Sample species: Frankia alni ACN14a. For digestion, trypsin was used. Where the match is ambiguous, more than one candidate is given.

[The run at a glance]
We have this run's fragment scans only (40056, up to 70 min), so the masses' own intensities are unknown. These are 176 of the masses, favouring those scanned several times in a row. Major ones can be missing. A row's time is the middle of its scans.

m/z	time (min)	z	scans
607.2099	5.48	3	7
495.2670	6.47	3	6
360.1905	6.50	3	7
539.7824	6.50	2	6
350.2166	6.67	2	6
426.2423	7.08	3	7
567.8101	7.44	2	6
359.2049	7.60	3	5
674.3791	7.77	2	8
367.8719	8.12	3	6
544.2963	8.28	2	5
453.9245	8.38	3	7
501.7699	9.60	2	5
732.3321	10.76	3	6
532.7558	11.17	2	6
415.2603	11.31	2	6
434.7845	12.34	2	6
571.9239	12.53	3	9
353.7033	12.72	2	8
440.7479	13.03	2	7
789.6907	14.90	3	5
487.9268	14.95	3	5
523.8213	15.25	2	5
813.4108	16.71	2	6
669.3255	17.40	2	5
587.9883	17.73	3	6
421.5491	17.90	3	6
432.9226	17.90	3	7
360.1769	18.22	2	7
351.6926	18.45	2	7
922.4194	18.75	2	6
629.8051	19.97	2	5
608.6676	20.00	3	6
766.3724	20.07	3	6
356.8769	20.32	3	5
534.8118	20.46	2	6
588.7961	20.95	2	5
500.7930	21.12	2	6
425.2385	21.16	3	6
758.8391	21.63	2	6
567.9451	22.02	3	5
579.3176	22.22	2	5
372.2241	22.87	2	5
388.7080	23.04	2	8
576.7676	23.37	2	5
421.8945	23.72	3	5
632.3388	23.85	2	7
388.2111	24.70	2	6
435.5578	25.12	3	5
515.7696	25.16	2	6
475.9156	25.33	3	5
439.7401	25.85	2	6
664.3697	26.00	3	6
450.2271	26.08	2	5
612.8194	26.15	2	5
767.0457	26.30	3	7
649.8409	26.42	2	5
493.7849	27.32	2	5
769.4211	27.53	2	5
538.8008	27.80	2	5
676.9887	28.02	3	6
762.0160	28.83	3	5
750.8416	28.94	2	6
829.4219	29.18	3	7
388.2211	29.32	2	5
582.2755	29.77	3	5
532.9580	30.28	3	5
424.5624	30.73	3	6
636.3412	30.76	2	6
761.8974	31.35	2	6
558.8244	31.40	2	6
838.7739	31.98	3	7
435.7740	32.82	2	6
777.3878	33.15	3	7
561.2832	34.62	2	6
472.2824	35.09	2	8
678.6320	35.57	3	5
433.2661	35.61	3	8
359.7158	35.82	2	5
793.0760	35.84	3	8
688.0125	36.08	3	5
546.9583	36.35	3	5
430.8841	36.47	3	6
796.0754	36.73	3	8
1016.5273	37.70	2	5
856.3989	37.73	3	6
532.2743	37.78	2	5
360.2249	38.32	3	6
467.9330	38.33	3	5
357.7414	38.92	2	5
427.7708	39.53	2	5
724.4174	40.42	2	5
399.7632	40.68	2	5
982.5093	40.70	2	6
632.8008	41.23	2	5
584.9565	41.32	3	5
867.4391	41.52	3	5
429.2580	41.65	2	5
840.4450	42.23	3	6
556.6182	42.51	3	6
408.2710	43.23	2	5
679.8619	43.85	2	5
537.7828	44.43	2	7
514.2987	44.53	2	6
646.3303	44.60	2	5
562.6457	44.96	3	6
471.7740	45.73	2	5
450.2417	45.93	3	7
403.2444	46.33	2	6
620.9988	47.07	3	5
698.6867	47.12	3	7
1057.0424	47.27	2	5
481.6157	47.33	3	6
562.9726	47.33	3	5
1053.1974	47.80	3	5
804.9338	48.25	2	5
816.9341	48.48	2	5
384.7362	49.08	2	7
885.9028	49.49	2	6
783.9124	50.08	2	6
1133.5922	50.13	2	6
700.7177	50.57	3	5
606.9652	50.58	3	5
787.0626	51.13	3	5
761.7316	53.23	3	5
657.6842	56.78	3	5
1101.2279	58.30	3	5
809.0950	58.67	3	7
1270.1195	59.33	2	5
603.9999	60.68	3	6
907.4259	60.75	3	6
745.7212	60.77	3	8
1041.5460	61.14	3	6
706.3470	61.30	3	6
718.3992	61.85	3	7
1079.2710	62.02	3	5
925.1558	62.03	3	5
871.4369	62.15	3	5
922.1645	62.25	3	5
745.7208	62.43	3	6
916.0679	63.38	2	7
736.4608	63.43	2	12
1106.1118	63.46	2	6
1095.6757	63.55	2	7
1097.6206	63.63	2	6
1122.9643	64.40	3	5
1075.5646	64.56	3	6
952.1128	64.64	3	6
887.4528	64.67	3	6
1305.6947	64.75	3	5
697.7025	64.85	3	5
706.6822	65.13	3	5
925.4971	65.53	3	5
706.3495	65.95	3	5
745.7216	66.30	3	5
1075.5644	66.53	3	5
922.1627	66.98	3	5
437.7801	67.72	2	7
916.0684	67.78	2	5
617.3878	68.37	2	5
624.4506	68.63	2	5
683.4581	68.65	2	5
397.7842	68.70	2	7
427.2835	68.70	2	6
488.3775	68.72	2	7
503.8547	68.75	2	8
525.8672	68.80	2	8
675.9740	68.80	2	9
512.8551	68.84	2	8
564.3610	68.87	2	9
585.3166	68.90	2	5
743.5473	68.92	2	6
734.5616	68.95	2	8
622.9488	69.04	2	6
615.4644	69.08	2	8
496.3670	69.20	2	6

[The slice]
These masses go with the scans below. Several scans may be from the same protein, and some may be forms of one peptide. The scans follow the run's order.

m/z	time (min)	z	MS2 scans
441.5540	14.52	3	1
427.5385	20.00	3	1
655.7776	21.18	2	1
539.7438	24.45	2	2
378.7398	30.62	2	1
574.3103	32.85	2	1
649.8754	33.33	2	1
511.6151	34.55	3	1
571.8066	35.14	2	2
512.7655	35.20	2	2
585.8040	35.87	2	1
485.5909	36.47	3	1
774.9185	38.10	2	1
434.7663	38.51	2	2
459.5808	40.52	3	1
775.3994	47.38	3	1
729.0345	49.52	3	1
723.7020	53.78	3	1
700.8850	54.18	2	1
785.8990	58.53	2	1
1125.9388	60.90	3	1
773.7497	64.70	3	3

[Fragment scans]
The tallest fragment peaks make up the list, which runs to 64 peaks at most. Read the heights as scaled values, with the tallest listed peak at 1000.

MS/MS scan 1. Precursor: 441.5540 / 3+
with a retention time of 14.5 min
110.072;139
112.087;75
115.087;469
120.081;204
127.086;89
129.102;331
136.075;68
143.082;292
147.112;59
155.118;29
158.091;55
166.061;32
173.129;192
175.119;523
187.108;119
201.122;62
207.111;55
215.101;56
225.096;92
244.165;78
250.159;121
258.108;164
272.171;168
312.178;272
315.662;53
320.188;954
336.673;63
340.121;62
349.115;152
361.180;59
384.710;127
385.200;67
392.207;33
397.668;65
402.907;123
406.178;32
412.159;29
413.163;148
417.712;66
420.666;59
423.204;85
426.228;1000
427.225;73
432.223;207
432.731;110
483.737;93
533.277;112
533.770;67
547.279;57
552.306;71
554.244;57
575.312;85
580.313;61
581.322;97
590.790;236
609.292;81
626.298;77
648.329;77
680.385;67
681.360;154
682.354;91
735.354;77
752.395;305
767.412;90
Peptide call: AADVDPDGPPGRR - confident
Annotation:
| m/z | ion |
|---|---|
| 112.087 | immonium R-NH3 |
| 115.087 | a2 |
| 143.082 | b2 |
| 158.091 | y1-NH3 |
| 175.119 | y1 |
| 187.108 | int. DV-CO |
| 215.101 | int. DV |
| 258.108 | b3 |
| 320.188 | y6++ |
| 417.712 | y8-NH3++ |
| 426.228 | y8++ |
| 483.737 | y9++ |
| 533.277 | y10++ |
| 590.790 | y11++ |

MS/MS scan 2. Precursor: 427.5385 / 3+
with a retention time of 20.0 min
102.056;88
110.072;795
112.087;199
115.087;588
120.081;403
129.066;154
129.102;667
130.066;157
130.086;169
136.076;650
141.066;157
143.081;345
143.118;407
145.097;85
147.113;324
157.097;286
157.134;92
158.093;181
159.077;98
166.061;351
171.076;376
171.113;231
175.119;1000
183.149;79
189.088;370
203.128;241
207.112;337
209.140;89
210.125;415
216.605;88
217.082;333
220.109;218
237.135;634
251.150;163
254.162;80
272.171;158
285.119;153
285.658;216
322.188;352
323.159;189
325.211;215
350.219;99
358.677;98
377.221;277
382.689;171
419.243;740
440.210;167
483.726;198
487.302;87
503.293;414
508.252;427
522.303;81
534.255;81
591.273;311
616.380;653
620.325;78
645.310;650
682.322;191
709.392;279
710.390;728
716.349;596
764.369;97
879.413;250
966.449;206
Peptide call: VGGTSYAHGEFR - confident
Annotation:
| m/z | ion |
|---|---|
| 102.056 | immonium E |
| 110.072 | immonium H |
| 112.087 | immonium R-NH3 |
| 120.081 | immonium F |
| 129.102 | a2 |
| 136.076 | immonium Y |
| 157.097 | b2 |
| 158.093 | y1-NH3 |
| 175.119 | y1 |
| 322.188 | y2 |
| 323.159 | y5++ |
| 358.677 | y6++ |
| 440.210 | y7++ |
| 483.726 | y8++ |
| 508.252 | y4 |
| 534.255 | y9++ |
| 591.273 | y11++ |
| 645.310 | y5 |
| 716.349 | y6 |
| 879.413 | y7 |
| 966.449 | y8 |

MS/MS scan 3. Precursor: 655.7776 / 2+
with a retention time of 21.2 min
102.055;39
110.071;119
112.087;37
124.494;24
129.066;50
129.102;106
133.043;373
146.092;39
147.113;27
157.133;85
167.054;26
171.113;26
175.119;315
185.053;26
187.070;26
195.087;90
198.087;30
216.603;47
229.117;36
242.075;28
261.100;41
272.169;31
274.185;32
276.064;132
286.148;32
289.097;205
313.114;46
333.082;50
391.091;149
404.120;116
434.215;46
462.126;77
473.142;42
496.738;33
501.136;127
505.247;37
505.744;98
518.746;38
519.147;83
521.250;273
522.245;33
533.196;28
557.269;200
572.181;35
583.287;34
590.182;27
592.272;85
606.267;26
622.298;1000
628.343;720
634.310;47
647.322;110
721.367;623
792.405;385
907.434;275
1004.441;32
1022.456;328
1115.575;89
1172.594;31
Peptide call: AGC(cam)DDAVTSC(cam)VR - confident
Annotation:
| m/z | ion |
|---|---|
| 112.087 | immonium R-NH3 |
| 129.066 | b2 |
| 133.043 | immonium C(cam) |
| 171.113 | int. AV |
| 175.119 | y1 |
| 187.070 | int. DA |
| 261.100 | a3 |
| 274.185 | y2 |
| 276.064 | int. C(cam)D |
| 289.097 | b3 |
| 391.091 | int. C(cam)DD |
| 404.120 | b4 |
| 434.215 | y3 |
| 462.126 | int. C(cam)DDA |
| 501.136 | b5-H2O |
| 519.147 | b5 |
| 521.250 | y4 |
| 572.181 | b6-H2O |
| 590.182 | b6 |
| 622.298 | y5 |
| 721.367 | y6 |
| 792.405 | y7 |
| 907.434 | y8 |
| 1004.441 | y9-H2O |
| 1022.456 | y9 |

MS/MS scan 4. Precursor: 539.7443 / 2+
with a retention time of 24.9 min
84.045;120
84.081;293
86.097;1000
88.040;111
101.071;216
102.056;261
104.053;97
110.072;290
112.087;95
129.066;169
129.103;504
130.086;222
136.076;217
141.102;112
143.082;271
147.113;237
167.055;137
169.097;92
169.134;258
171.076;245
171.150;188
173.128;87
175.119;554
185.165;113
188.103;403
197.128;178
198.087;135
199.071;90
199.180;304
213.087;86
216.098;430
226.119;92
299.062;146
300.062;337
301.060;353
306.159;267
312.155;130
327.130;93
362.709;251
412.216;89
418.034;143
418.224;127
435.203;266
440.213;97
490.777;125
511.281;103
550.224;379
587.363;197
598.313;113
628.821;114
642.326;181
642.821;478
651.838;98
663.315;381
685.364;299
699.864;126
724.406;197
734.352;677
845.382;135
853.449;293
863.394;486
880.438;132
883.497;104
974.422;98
Peptide call: NTEAIDEMR - confident
Annotation:
| m/z | ion |
|---|---|
| 84.045 | immonium E-H2O |
| 86.097 | immonium L/I |
| 88.040 | immonium D |
| 102.056 | immonium E |
| 104.053 | immonium M |
| 112.087 | immonium R-NH3 |
| 175.119 | y1 |
| 188.103 | a2 |
| 198.087 | b2-H2O |
| 199.071 | b2-NH3 |
| 216.098 | b2 |
| 306.159 | y2 |
| 327.130 | b3-H2O |
| 435.203 | y3 |
| 663.315 | y5 |
| 734.352 | y6 |
| 845.382 | y7-H2O |
| 863.394 | y7 |

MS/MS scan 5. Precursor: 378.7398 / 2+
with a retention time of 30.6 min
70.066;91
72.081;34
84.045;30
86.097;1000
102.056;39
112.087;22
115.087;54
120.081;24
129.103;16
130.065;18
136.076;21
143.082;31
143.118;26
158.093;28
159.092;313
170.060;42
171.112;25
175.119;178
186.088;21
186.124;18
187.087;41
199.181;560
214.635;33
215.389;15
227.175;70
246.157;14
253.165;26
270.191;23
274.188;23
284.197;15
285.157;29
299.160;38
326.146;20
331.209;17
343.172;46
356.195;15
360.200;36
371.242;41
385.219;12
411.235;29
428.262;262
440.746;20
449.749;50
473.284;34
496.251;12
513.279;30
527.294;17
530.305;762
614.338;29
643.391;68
Peptide call: LIGINAR - confident
Annotation:
| m/z | ion |
|---|---|
| 86.097 | immonium L/I |
| 112.087 | immonium R-NH3 |
| 143.118 | int. IG-CO |
| 158.093 | y1-NH3 |
| 171.112 | int. IG |
| 175.119 | y1 |
| 186.088 | int. NA |
| 199.181 | a2 |
| 227.175 | b2 |
| 246.157 | y2 |
| 284.197 | b3 |
| 285.157 | int. GIN |
| 343.172 | y3-NH3 |
| 356.195 | int. GINA |
| 360.200 | y3 |
| 473.284 | y4 |
| 513.279 | y5-NH3 |
| 530.305 | y5 |
| 643.391 | y6 |

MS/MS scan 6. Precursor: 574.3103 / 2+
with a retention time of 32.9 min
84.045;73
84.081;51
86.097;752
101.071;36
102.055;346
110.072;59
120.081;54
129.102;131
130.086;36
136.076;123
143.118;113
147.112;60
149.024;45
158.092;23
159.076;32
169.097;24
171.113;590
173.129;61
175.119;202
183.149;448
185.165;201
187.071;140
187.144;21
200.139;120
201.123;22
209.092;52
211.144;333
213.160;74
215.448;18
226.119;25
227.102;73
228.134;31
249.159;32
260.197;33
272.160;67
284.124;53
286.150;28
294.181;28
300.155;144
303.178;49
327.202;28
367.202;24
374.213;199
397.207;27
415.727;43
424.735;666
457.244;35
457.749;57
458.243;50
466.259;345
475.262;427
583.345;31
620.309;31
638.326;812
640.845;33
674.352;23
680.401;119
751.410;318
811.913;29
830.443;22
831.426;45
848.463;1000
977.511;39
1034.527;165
Peptide call: LGEPLYTAQR - confident
Annotation:
| m/z | ion |
|---|---|
| 84.045 | immonium E-H2O |
| 86.097 | immonium L/I |
| 101.071 | immonium Q |
| 102.055 | immonium E |
| 136.076 | immonium Y |
| 143.118 | a2 |
| 158.092 | y1-NH3 |
| 159.076 | int. GE-CO |
| 171.113 | b2 |
| 175.119 | y1 |
| 183.149 | int. PL-CO |
| 187.071 | int. GE |
| 209.092 | int. EP-H2O |
| 211.144 | int. PL |
| 227.102 | int. EP |
| 272.160 | a3 |
| 284.124 | int. GEP |
| 286.150 | y2-NH3 |
| 300.155 | b3 |
| 303.178 | y2 |
| 367.202 | y6-H2O++ |
| 374.213 | y3 |
| 397.207 | b4 |
| 415.727 | y7-H2O++ |
| 424.735 | y7++ |
| 475.262 | y4 |
| 638.326 | y5 |
| 674.352 | int. PLYTAQ |
| 751.410 | y6 |
| 848.463 | y7 |
| 977.511 | y8 |
| 1034.527 | y9 |

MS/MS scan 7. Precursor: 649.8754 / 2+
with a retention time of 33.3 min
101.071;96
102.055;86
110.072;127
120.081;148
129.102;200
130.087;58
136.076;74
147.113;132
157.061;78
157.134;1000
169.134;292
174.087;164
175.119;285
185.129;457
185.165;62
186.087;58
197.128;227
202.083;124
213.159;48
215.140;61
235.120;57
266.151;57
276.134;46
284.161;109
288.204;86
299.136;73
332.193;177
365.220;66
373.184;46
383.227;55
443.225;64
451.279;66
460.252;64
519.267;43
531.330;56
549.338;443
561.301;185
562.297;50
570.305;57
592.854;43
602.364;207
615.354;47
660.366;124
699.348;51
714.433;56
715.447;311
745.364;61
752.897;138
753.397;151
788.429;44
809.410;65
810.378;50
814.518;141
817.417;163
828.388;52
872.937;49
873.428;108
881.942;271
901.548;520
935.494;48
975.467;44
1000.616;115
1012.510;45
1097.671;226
Peptide call: NSPVSVIAEVKR - confident
Annotation:
| m/z | ion |
|---|---|
| 102.055 | immonium E |
| 174.087 | a2 |
| 175.119 | y1 |
| 202.083 | b2 |
| 266.151 | int. SPV-H2O |
| 284.161 | int. SPV |
| 299.136 | b3 |
| 383.227 | int. PVSV |
| 451.279 | y8++ |
| 531.330 | y4 |
| 549.338 | y10++ |
| 592.854 | y11++ |
| 602.364 | y5 |
| 715.447 | y6 |
| 814.518 | y7 |
| 901.548 | y8 |
| 1000.616 | y9 |
| 1097.671 | y10 |
Probable second peptide in the scan: ALEEGQRVEFQVTQGQK [z=3] - y1 147.113, b2 185.129, y3 332.193, y4 460.252, y5 561.301, y6 660.366, y7 788.429, y8 935.494, b9 1012.510

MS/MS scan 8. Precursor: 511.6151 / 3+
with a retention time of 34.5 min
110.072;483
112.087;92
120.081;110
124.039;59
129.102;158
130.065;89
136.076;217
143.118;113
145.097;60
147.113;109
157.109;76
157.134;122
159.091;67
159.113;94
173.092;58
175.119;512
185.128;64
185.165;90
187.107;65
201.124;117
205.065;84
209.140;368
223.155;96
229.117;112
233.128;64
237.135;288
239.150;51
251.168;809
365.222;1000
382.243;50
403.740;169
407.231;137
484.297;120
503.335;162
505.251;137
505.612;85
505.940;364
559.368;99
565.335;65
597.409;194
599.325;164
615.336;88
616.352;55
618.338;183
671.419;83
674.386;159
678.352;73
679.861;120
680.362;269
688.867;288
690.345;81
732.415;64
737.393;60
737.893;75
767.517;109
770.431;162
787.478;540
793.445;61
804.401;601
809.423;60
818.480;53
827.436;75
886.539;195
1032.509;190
Peptide call: RFGGSLADLDAVRR - confident
Annotation:
| m/z | ion |
|---|---|
| 112.087 | immonium R-NH3 |
| 120.081 | immonium F |
| 157.109 | y1-H2O |
| 157.134 | int. LA-CO |
| 175.119 | y1 |
| 185.128 | int. LA |
| 201.124 | int. SL |
| 229.117 | int. DL |
| 251.168 | y4++ |
| 365.222 | y6++ |
| 484.297 | y4-NH3 |
| 505.251 | b5 |
| 505.612 | parent-H2O+++ |
| 505.940 | parent-NH3+++ |
| 599.325 | y5-NH3 |
| 615.336 | y12++ |
| 616.352 | y5 |
| 618.338 | b6 |
| 679.861 | b13++ |
| 680.362 | y13-NH3++ |
| 688.867 | y13++ |
| 804.401 | b8 |
| 827.436 | y7-NH3 |
| 1032.509 | b10 |

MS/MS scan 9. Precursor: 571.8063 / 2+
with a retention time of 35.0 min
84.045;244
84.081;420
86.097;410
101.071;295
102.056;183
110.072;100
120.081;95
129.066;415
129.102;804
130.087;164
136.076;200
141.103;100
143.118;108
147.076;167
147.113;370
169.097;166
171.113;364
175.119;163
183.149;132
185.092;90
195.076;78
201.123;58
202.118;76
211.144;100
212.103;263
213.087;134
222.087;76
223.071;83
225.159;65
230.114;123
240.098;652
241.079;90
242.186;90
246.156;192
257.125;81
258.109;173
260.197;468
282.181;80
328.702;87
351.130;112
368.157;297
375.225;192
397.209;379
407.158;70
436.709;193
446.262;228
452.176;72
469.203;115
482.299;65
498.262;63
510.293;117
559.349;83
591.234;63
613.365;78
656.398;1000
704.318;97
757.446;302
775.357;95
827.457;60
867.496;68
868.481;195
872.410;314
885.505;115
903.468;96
Peptide call: EQQTPLADLK - confident
Annotation:
| m/z | ion |
|---|---|
| 84.045 | immonium E-H2O |
| 84.081 | immonium K-NH3 |
| 86.097 | immonium L/I |
| 101.071 | immonium Q |
| 102.056 | a1 |
| 129.102 | y1-H2O |
| 130.087 | y1-NH3 |
| 147.113 | y1 |
| 183.149 | int. PL-CO |
| 211.144 | int. PL |
| 230.114 | a2 |
| 240.098 | b2-H2O |
| 241.079 | b2-NH3 |
| 242.186 | y2-H2O |
| 257.125 | int. QQ |
| 258.109 | b2 |
| 260.197 | y2 |
| 282.181 | int. PLA |
| 328.702 | y6++ |
| 368.157 | b3-H2O |
| 375.225 | y3 |
| 397.209 | int. PLAD |
| 446.262 | y4 |
| 469.203 | b4-H2O |
| 510.293 | int. PLADL |
| 559.349 | y5 |
| 656.398 | y6 |
| 757.446 | y7 |
| 867.496 | y8-H2O |
| 868.481 | y8-NH3 |
| 885.505 | y8 |

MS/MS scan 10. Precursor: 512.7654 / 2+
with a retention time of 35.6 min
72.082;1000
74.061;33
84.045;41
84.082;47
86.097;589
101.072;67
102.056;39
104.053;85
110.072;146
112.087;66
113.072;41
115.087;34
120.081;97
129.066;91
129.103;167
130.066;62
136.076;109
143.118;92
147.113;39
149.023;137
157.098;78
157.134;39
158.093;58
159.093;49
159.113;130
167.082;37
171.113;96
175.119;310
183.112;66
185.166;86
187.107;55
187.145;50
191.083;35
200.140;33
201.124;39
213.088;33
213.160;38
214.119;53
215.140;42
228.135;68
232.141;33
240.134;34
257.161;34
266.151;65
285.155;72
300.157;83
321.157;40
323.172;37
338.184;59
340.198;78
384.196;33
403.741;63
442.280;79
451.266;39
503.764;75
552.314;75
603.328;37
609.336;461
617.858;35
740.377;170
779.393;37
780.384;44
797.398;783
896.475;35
Peptide call: AGVGMGTLYR - confident
Annotation:
| m/z | ion |
|---|---|
| 72.082 | immonium V |
| 74.061 | immonium T |
| 86.097 | immonium L/I |
| 101.072 | a2 |
| 104.053 | immonium M |
| 112.087 | immonium R-NH3 |
| 129.066 | b2 |
| 129.103 | int. GV-CO |
| 136.076 | immonium Y |
| 157.098 | int. GV |
| 158.093 | y1-NH3 |
| 175.119 | y1 |
| 187.145 | int. TL-CO |
| 200.140 | a3 |
| 214.119 | int. GVG |
| 215.140 | int. TL |
| 228.135 | b3 |
| 257.161 | a4 |
| 285.155 | b4 |
| 321.157 | y2-NH3 |
| 338.184 | y2 |
| 451.266 | y3 |
| 503.764 | parent-H2O++ |
| 552.314 | y4 |
| 609.336 | y5 |
| 740.377 | y6 |
| 779.393 | y7-H2O |
| 797.398 | y7 |
| 896.475 | y8 |

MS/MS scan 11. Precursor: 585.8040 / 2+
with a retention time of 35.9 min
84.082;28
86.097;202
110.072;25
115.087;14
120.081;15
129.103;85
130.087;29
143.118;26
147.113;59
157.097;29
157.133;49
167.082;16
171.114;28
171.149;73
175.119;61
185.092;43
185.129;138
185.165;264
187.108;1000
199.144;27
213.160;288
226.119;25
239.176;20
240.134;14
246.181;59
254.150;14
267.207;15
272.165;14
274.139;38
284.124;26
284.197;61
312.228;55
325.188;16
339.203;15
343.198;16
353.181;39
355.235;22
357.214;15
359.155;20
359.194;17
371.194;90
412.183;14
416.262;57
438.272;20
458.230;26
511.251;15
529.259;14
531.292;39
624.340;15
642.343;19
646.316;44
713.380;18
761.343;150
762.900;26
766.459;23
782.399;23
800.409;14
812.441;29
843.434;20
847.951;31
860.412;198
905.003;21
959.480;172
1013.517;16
Peptide call: LAVATADASPSPA - confident
Annotation:
| m/z | ion |
|---|---|
| 86.097 | immonium L/I |
| 143.118 | int. AV-CO |
| 157.097 | int. SP-CO |
| 157.133 | a2 |
| 167.082 | int. SP-H2O |
| 171.114 | int. AV |
| 185.092 | int. SP |
| 185.129 | b2 |
| 187.108 | y2 |
| 274.139 | y3 |
| 284.197 | b3 |
| 343.198 | int. AVAT |
| 353.181 | y4-H2O |
| 355.235 | b4 |
| 359.155 | int. ATAD |
| 371.194 | y4 |
| 438.272 | b5-H2O |
| 458.230 | y5 |
| 511.251 | y6-H2O |
| 529.259 | y6 |
| 624.340 | b7-H2O |
| 642.343 | b7 |
| 713.380 | b8 |
| 782.399 | b9-H2O |
| 800.409 | b9 |
Probable second peptide in the scan: VLVVDDDAAVR [z=2] - y1 175.119, b2 213.160, b3 312.228, y4 416.262, y5 531.292, y6 646.316, y7 761.343, y8 860.412, y9 959.480

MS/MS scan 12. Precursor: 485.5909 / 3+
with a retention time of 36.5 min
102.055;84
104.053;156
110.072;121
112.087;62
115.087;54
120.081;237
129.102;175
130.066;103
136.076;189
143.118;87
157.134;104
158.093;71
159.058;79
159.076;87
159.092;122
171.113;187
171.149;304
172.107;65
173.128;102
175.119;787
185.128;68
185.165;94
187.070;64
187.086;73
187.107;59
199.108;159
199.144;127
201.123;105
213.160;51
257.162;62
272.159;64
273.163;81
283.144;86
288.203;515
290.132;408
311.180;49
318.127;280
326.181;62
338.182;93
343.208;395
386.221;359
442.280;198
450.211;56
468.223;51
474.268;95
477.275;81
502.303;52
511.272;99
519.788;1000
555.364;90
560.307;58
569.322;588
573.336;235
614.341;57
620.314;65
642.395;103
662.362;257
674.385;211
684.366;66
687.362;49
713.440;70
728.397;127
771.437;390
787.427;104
Peptide call: MWVPGRPEVVER - confident
Annotation:
| m/z | ion |
|---|---|
| 102.055 | immonium E |
| 104.053 | immonium M |
| 112.087 | immonium R-NH3 |
| 158.093 | y1-NH3 |
| 159.092 | immonium W |
| 175.119 | y1 |
| 290.132 | a2 |
| 311.180 | int. PGR |
| 318.127 | b2 |
| 502.303 | y4 |
| 511.272 | y9-NH3++ |
| 519.788 | y9++ |
| 569.322 | y10++ |
| 662.362 | y11++ |
| 728.397 | y6 |
Probable second peptide in the scan: VVPTVADIR [z=2] - b2 199.144, y2 288.203, y4 474.268, y5 573.336, y6 674.385, y7 771.437

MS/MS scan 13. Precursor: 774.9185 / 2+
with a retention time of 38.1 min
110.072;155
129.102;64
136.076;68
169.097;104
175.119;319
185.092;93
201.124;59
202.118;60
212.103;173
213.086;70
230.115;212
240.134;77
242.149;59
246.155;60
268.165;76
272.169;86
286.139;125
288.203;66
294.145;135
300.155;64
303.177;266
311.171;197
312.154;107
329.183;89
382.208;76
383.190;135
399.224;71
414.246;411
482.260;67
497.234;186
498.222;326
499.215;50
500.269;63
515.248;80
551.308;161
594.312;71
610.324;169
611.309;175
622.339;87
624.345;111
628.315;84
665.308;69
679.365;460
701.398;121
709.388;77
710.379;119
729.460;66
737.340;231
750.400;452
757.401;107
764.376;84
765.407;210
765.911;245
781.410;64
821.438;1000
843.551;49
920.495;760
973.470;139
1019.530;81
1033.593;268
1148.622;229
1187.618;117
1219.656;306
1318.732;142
Peptide call: QTVADLVAAGAHPAAR at M+1 - confident
Annotation:
| m/z | ion |
|---|---|
| 110.072 | immonium H |
| 169.097 | int. PA |
| 175.119 | y1 |
| 201.124 | int. TV |
| 202.118 | a2 |
| 212.103 | b2-H2O |
| 213.086 | b2-NH3 |
| 230.115 | b2 |
| 240.134 | int. PAA |
| 242.149 | int. VAA |
| 246.155 | y2 |
| 286.139 | int. VAD |
| 300.155 | int. ADL |
| 311.171 | b3-H2O |
| 312.154 | b3-NH3 |
| 329.183 | b3 |
| 382.208 | b4-H2O |
| 383.190 | b4-NH3 |
| 399.224 | int. VADL |
| 414.246 | y4 |
| 497.234 | b5-H2O |
| 498.222 | b5-NH3 |
| 515.248 | b5 |
| 551.308 | y5 |
| 610.324 | y13++ |
| 611.309 | b6-NH3 |
| 622.339 | y6 |
| 679.365 | y7 |
| 709.388 | b7-H2O |
| 710.379 | y15++ |
| 750.400 | y8 |
| 765.407 | parent-H2O++ |
| 765.911 | parent-NH3++ |
| 781.410 | b8-NH3 |
| 821.438 | y9 |
| 920.495 | y10 |
| 1033.593 | y11 |
| 1148.622 | y12 |
| 1219.656 | y13 |
| 1318.732 | y14 |

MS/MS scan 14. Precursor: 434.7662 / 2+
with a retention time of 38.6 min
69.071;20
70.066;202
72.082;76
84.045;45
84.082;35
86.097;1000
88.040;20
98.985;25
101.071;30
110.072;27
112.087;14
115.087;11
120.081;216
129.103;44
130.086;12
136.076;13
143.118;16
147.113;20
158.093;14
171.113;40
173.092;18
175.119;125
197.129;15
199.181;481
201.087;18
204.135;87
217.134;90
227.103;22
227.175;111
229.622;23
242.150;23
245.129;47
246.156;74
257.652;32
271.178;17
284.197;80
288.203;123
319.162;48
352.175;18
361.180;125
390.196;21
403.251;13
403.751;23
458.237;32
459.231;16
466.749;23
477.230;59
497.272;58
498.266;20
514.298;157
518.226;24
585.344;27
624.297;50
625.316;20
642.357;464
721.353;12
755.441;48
Peptide call: ILGAPELR - confident
Annotation:
| m/z | ion |
|---|---|
| 70.066 | immonium P |
| 84.045 | immonium E-H2O |
| 86.097 | immonium L/I |
| 112.087 | immonium R-NH3 |
| 143.118 | int. LG-CO |
| 158.093 | y1-NH3 |
| 171.113 | int. LG |
| 175.119 | y1 |
| 199.181 | a2 |
| 227.103 | int. PE |
| 227.175 | b2 |
| 242.150 | int. LGA |
| 257.652 | y4++ |
| 271.178 | y2-NH3 |
| 284.197 | b3 |
| 288.203 | y2 |
| 497.272 | y4-NH3 |
| 514.298 | y4 |
| 642.357 | y6 |
| 755.441 | y7 |

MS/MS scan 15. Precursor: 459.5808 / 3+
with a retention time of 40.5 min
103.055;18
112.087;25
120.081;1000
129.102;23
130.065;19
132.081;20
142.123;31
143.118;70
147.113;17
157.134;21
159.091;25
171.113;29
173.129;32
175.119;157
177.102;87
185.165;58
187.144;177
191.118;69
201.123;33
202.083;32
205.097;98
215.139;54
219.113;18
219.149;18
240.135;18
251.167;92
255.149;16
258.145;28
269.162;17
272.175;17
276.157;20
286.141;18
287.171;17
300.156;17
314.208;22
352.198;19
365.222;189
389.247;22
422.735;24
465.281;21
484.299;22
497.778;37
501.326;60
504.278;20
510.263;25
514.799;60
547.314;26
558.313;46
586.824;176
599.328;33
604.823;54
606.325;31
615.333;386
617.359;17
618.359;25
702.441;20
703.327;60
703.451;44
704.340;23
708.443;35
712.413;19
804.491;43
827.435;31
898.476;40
Relative to scan 8, the neutral mass is about 156.10 Da lighter. Recurring here: scan 8's y1, y4++, y6++ and y12++.
Peptide call: FGGSLADLDAVRR - confident
Annotation:
| m/z | ion |
|---|---|
| 112.087 | immonium R-NH3 |
| 120.081 | immonium F |
| 143.118 | int. AV-CO |
| 171.113 | int. AV |
| 173.129 | int. SL-CO |
| 175.119 | y1 |
| 177.102 | a2 |
| 201.123 | int. SL |
| 202.083 | int. GGS |
| 205.097 | b2 |
| 240.135 | int. GSL-H2O |
| 251.167 | y4++ |
| 258.145 | int. GSL |
| 286.141 | int. DAV |
| 300.156 | int. LAD |
| 365.222 | y6++ |
| 422.735 | y7++ |
| 484.299 | y4-NH3 |
| 501.326 | y4 |
| 514.799 | y9++ |
| 558.313 | y10++ |
| 586.824 | y11++ |
| 599.328 | y5-NH3 |
| 606.325 | y12-H2O++ |
| 615.333 | y12++ |
| 712.413 | y6-NH3 |
| 827.435 | y7-NH3 |
| 898.476 | y8-NH3 |

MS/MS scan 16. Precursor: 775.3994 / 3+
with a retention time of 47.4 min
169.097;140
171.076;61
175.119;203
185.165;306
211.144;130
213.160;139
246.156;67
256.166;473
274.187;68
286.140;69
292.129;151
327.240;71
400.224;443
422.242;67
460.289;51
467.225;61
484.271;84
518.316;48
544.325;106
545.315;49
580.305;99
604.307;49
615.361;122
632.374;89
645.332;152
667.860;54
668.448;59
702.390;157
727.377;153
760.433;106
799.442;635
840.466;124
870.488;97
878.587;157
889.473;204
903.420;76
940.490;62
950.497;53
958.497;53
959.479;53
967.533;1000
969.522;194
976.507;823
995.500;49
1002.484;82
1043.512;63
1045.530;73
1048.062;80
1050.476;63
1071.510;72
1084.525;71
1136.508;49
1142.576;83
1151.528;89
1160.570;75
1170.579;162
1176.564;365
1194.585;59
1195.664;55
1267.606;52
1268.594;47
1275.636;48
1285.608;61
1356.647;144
Peptide call: TLHDLFLEDGSGAPAPSAGAAVAR at M+1 - confident
Annotation:
| m/z | ion |
|---|---|
| 169.097 | int. AP |
| 175.119 | y1 |
| 246.156 | y2 |
| 400.224 | y9++ |
| 467.225 | b4 |
| 484.271 | y11++ |
| 544.325 | y6 |
| 580.305 | b5 |
| 615.361 | y7 |
| 702.390 | y8 |
| 727.377 | b6 |
| 799.442 | y9 |
| 840.466 | b7 |
| 870.488 | y10 |
| 950.497 | y11-NH3 |
| 967.533 | y11 |
| 1084.525 | b9 |
| 1267.606 | b12-H2O |
| 1285.608 | b12 |
| 1356.647 | b13 |

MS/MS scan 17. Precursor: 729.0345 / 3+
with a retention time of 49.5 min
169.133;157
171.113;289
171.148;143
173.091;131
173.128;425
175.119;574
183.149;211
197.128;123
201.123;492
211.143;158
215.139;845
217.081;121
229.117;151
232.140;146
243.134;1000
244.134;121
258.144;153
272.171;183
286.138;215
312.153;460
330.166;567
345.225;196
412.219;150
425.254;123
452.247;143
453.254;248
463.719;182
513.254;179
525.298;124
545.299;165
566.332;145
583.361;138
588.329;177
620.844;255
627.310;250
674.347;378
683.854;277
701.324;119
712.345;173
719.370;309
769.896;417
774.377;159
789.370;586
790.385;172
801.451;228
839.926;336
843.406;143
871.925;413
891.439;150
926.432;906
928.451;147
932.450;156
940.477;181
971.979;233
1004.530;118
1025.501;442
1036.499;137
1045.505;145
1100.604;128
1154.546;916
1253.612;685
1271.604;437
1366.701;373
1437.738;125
Peptide call: IESLGM(ox)TALVEVHDEAELGR - confident
Annotation:
| m/z | ion |
|---|---|
| 171.113 | int. LG |
| 173.091 | int. TA |
| 173.128 | int. SL-CO |
| 175.119 | y1 |
| 201.123 | int. SL |
| 215.139 | a2 |
| 217.081 | int. ES |
| 229.117 | int. VE |
| 232.140 | y2 |
| 243.134 | b2 |
| 258.144 | int. SLG |
| 312.153 | b3-H2O |
| 330.166 | b3 |
| 345.225 | y3 |
| 463.719 | y8++ |
| 513.254 | y9++ |
| 545.299 | y5 |
| 627.310 | y11++ |
| 674.347 | y6 |
| 683.854 | y12++ |
| 719.370 | y13++ |
| 769.896 | y14++ |
| 789.370 | y7 |
| 839.926 | y16-CH4SO++ |
| 843.406 | y15++ |
| 871.925 | y16++ |
| 926.432 | y8 |
| 928.451 | y17++ |
| 971.979 | y18++ |
| 1025.501 | y9 |
| 1036.499 | y19++ |
| 1154.546 | y10 |
| 1253.612 | y11 |
| 1366.701 | y12 |
| 1437.738 | y13 |

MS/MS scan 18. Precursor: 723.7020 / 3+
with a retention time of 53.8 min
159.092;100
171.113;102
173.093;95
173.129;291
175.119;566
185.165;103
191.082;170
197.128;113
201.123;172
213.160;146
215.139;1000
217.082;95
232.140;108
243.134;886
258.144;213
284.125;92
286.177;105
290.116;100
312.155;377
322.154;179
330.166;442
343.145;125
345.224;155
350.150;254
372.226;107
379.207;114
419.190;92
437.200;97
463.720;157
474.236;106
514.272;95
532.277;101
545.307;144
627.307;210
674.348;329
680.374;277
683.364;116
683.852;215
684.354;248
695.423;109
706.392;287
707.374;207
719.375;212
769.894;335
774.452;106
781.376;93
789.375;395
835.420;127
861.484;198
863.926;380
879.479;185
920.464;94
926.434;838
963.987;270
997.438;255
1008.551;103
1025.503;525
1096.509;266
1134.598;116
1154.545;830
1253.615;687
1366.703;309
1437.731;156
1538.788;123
Against scan 17, this peptide measures about 16.00 Da lighter. Shared peaks include that scan's y10, y11, y11++, y12, y12++, y13, y13++ and y14++. Shifted by that mass, divided by the ion's charge: scan 17's y15++ to 835.420, y16++ to 863.926, y17++ to 920.464, y18++ to 963.987.
Peptide call: IESLGMTALVEVHDEAELGR - confident
Annotation:
| m/z | ion |
|---|---|
| 171.113 | int. LG |
| 173.093 | int. TA |
| 173.129 | int. SL-CO |
| 175.119 | y1 |
| 185.165 | int. LV-CO |
| 201.123 | int. SL |
| 213.160 | int. LV |
| 215.139 | a2 |
| 217.082 | int. ES |
| 232.140 | y2 |
| 243.134 | b2 |
| 258.144 | int. SLG |
| 286.177 | int. TAL |
| 290.116 | int. GMT |
| 312.155 | b3-H2O |
| 330.166 | b3 |
| 345.224 | y3 |
| 463.720 | y8++ |
| 545.307 | y5 |
| 627.307 | y11++ |
| 674.348 | y6 |
| 683.852 | y12++ |
| 684.354 | y12++ iso1 |
| 719.375 | y13++ |
| 769.894 | y14++ |
| 789.375 | y7 |
| 835.420 | y15++ |
| 863.926 | y16++ |
| 920.464 | y17++ |
| 926.434 | y8 |
| 963.987 | y18++ |
| 1025.503 | y9 |
| 1154.545 | y10 |
| 1253.615 | y11 |
| 1366.703 | y12 |
| 1437.731 | y13 |
| 1538.788 | y14 |

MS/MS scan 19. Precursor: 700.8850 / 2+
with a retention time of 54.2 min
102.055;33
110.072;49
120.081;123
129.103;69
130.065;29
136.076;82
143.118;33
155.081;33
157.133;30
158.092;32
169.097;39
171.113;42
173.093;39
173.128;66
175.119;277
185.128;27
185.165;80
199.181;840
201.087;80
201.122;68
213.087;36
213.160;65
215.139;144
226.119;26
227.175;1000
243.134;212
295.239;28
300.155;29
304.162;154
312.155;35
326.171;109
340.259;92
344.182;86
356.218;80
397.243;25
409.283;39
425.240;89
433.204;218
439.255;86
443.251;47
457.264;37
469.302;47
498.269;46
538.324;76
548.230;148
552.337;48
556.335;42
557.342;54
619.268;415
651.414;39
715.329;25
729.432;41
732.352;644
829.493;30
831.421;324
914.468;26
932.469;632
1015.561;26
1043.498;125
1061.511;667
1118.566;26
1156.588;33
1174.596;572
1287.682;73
Peptide call: ILIETVLADEER - confident
Annotation:
| m/z | ion |
|---|---|
| 102.055 | immonium E |
| 157.133 | int. LA-CO |
| 158.092 | y1-NH3 |
| 173.128 | int. TV-CO |
| 175.119 | y1 |
| 185.128 | int. LA |
| 185.165 | int. VL-CO |
| 199.181 | a2 |
| 201.122 | int. TV |
| 213.160 | int. VL |
| 215.139 | int. IE-CO |
| 227.175 | b2 |
| 243.134 | int. IE |
| 300.155 | int. LAD |
| 304.162 | y2 |
| 326.171 | int. IET-H2O |
| 340.259 | b3 |
| 344.182 | int. IET |
| 356.218 | int. LIE |
| 433.204 | y3 |
| 443.251 | int. IETV |
| 457.264 | int. LIET |
| 469.302 | b4 |
| 548.230 | y4 |
| 552.337 | b5-H2O |
| 619.268 | y5 |
| 715.329 | y6-NH3 |
| 732.352 | y6 |
| 831.421 | y7 |
| 932.469 | y8 |
| 1043.498 | y9-H2O |
| 1061.511 | y9 |
| 1156.588 | y10-H2O |
| 1174.596 | y10 |
| 1287.682 | y11 |

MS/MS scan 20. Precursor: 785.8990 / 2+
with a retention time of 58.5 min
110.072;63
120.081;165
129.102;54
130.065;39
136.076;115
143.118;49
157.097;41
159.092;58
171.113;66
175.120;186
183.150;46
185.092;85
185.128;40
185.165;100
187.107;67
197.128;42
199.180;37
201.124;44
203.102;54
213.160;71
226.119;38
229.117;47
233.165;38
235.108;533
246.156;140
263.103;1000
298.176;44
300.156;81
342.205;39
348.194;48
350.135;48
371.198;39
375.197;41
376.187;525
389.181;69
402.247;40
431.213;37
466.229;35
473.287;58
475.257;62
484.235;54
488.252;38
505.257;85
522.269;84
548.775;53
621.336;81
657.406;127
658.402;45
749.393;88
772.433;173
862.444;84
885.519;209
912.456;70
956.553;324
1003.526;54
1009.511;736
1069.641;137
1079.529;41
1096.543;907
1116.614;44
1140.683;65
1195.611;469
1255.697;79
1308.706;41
Peptide call: DFIVSPYQVFEAR - confident
Annotation:
| m/z | ion |
|---|---|
| 120.081 | immonium F |
| 136.076 | immonium Y |
| 157.097 | int. SP-CO |
| 175.120 | y1 |
| 185.092 | int. SP |
| 185.165 | int. IV-CO |
| 187.107 | int. VS |
| 213.160 | int. IV |
| 235.108 | a2 |
| 246.156 | y2 |
| 263.103 | b2 |
| 348.194 | a3 |
| 375.197 | y3 |
| 376.187 | b3 |
| 389.181 | int. PYQ |
| 475.257 | b4 |
| 488.252 | int. PYQV |
| 505.257 | y8++ |
| 522.269 | y4 |
| 548.775 | y9++ |
| 621.336 | y5 |
| 749.393 | y6 |
| 912.456 | y7 |
| 1009.511 | y8 |
| 1096.543 | y9 |
| 1195.611 | y10 |
| 1308.706 | y11 |

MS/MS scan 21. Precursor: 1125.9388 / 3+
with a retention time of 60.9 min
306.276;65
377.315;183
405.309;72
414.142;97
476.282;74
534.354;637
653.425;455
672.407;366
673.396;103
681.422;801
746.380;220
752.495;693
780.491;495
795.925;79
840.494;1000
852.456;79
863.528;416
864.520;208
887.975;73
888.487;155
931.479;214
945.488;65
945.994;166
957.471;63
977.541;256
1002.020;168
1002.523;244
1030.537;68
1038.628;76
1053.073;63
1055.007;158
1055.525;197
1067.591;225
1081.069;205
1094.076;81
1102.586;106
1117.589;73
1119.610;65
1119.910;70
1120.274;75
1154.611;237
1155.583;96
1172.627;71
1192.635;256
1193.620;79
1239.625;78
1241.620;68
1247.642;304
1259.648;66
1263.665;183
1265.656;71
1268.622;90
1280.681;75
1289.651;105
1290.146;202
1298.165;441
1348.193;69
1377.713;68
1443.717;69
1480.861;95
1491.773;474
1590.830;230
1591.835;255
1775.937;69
Peptide call: unassigned

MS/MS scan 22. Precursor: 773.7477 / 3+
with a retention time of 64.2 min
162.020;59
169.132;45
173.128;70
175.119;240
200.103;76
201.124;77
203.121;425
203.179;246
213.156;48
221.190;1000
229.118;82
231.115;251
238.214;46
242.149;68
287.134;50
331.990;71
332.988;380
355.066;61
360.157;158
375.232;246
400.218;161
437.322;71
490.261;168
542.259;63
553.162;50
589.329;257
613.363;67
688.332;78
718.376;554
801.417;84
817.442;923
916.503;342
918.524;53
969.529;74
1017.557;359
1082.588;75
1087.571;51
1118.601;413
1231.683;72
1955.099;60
Peptide call: no peptide assigned
Several fragments fit a peptide of similar m/z: MVESLQISAQLTTVVEVDVTR [z=3] - y1 175.119, b2 231.115, b3 360.157, y3 375.232, y4 490.261, y5 589.329, b6 688.332, y6 718.376, b7 801.417, y7 817.442, y9 1017.557, y10 1118.601, y11 1231.683

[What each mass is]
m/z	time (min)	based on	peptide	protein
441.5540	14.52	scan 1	AADVDPDGPPGRR	ATP-dependent RNA helicase (Q0RLS5)
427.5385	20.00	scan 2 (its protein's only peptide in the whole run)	VGGTSYAHGEFR	Uncharacterized protein (Q0RL75) (rests on one peptide)
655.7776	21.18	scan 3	AGC(cam)DDAVTSC(cam)VR	ATP-dependent RNA helicase (Q0RLS5)
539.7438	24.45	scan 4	NTEAIDEMR	ATP-dependent RNA helicase (Q0RLS5)
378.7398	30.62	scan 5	LIGINAR	trpC
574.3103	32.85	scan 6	LGEPLYTAQR	Bacterioferritin (Q0RQP5)
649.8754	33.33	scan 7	NSPVSVIAEVKR	trpC
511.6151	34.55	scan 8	RFGGSLADLDAVRR	trpC
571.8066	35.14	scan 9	EQQTPLADLK	trpC
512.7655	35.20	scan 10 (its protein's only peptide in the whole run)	AGVGMGTLYR	TetR family transcriptional regulator (Q0RB19) (rests on one peptide)
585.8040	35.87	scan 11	LAVATADASPSPA	Bacterioferritin (Q0RQP5)
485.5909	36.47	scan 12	MWVPGRPEVVER	ATP-dependent RNA helicase (Q0RLS5)
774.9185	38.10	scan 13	QTVADLVAAGAHPAAR at M+1	trpC
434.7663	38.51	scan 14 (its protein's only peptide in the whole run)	ILGAPELR	Methyltransferase (Q0RLH7) (rests on one peptide)
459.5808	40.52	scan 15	FGGSLADLDAVRR	trpC
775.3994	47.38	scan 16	TLHDLFLEDGSGAPAPSAGAAVAR at M+1	ATP-dependent RNA helicase (Q0RLS5)
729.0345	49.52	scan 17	IESLGM(ox)TALVEVHDEAELGR	trpC
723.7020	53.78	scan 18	IESLGMTALVEVHDEAELGR	trpC
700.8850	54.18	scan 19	ILIETVLADEER	Bacterioferritin (Q0RQP5)
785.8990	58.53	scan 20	DFIVSPYQVFEAR	trpC
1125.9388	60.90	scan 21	no label	-
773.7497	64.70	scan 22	no label	-

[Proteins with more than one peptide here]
- Scans 1, 3, 4, 12 and 16: 5 peptides of ATP-dependent RNA helicase (FRAAL2885, Q0RLS5). These scans cover residues 208-231, 365-376, 393-404, 607-615 and 745-757 of its 1011 residues.
- Scans 5, 7, 8, 9, 13, 15, 17, 18 and 20: 8 peptides of Indole-3-glycerol phosphate synthase (trpC, Q0RFX9). These scans cover residues 19-28, 46-57, 94-107, 117-129, 155-174, 182-188 and 249-264 of its 267 residues.
- Scans 6, 11 and 19: 3 peptides of Bacterioferritin (FRAAL1472, Q0RQP5). These scans cover residues 119-130 and 145-167 of its 167 residues.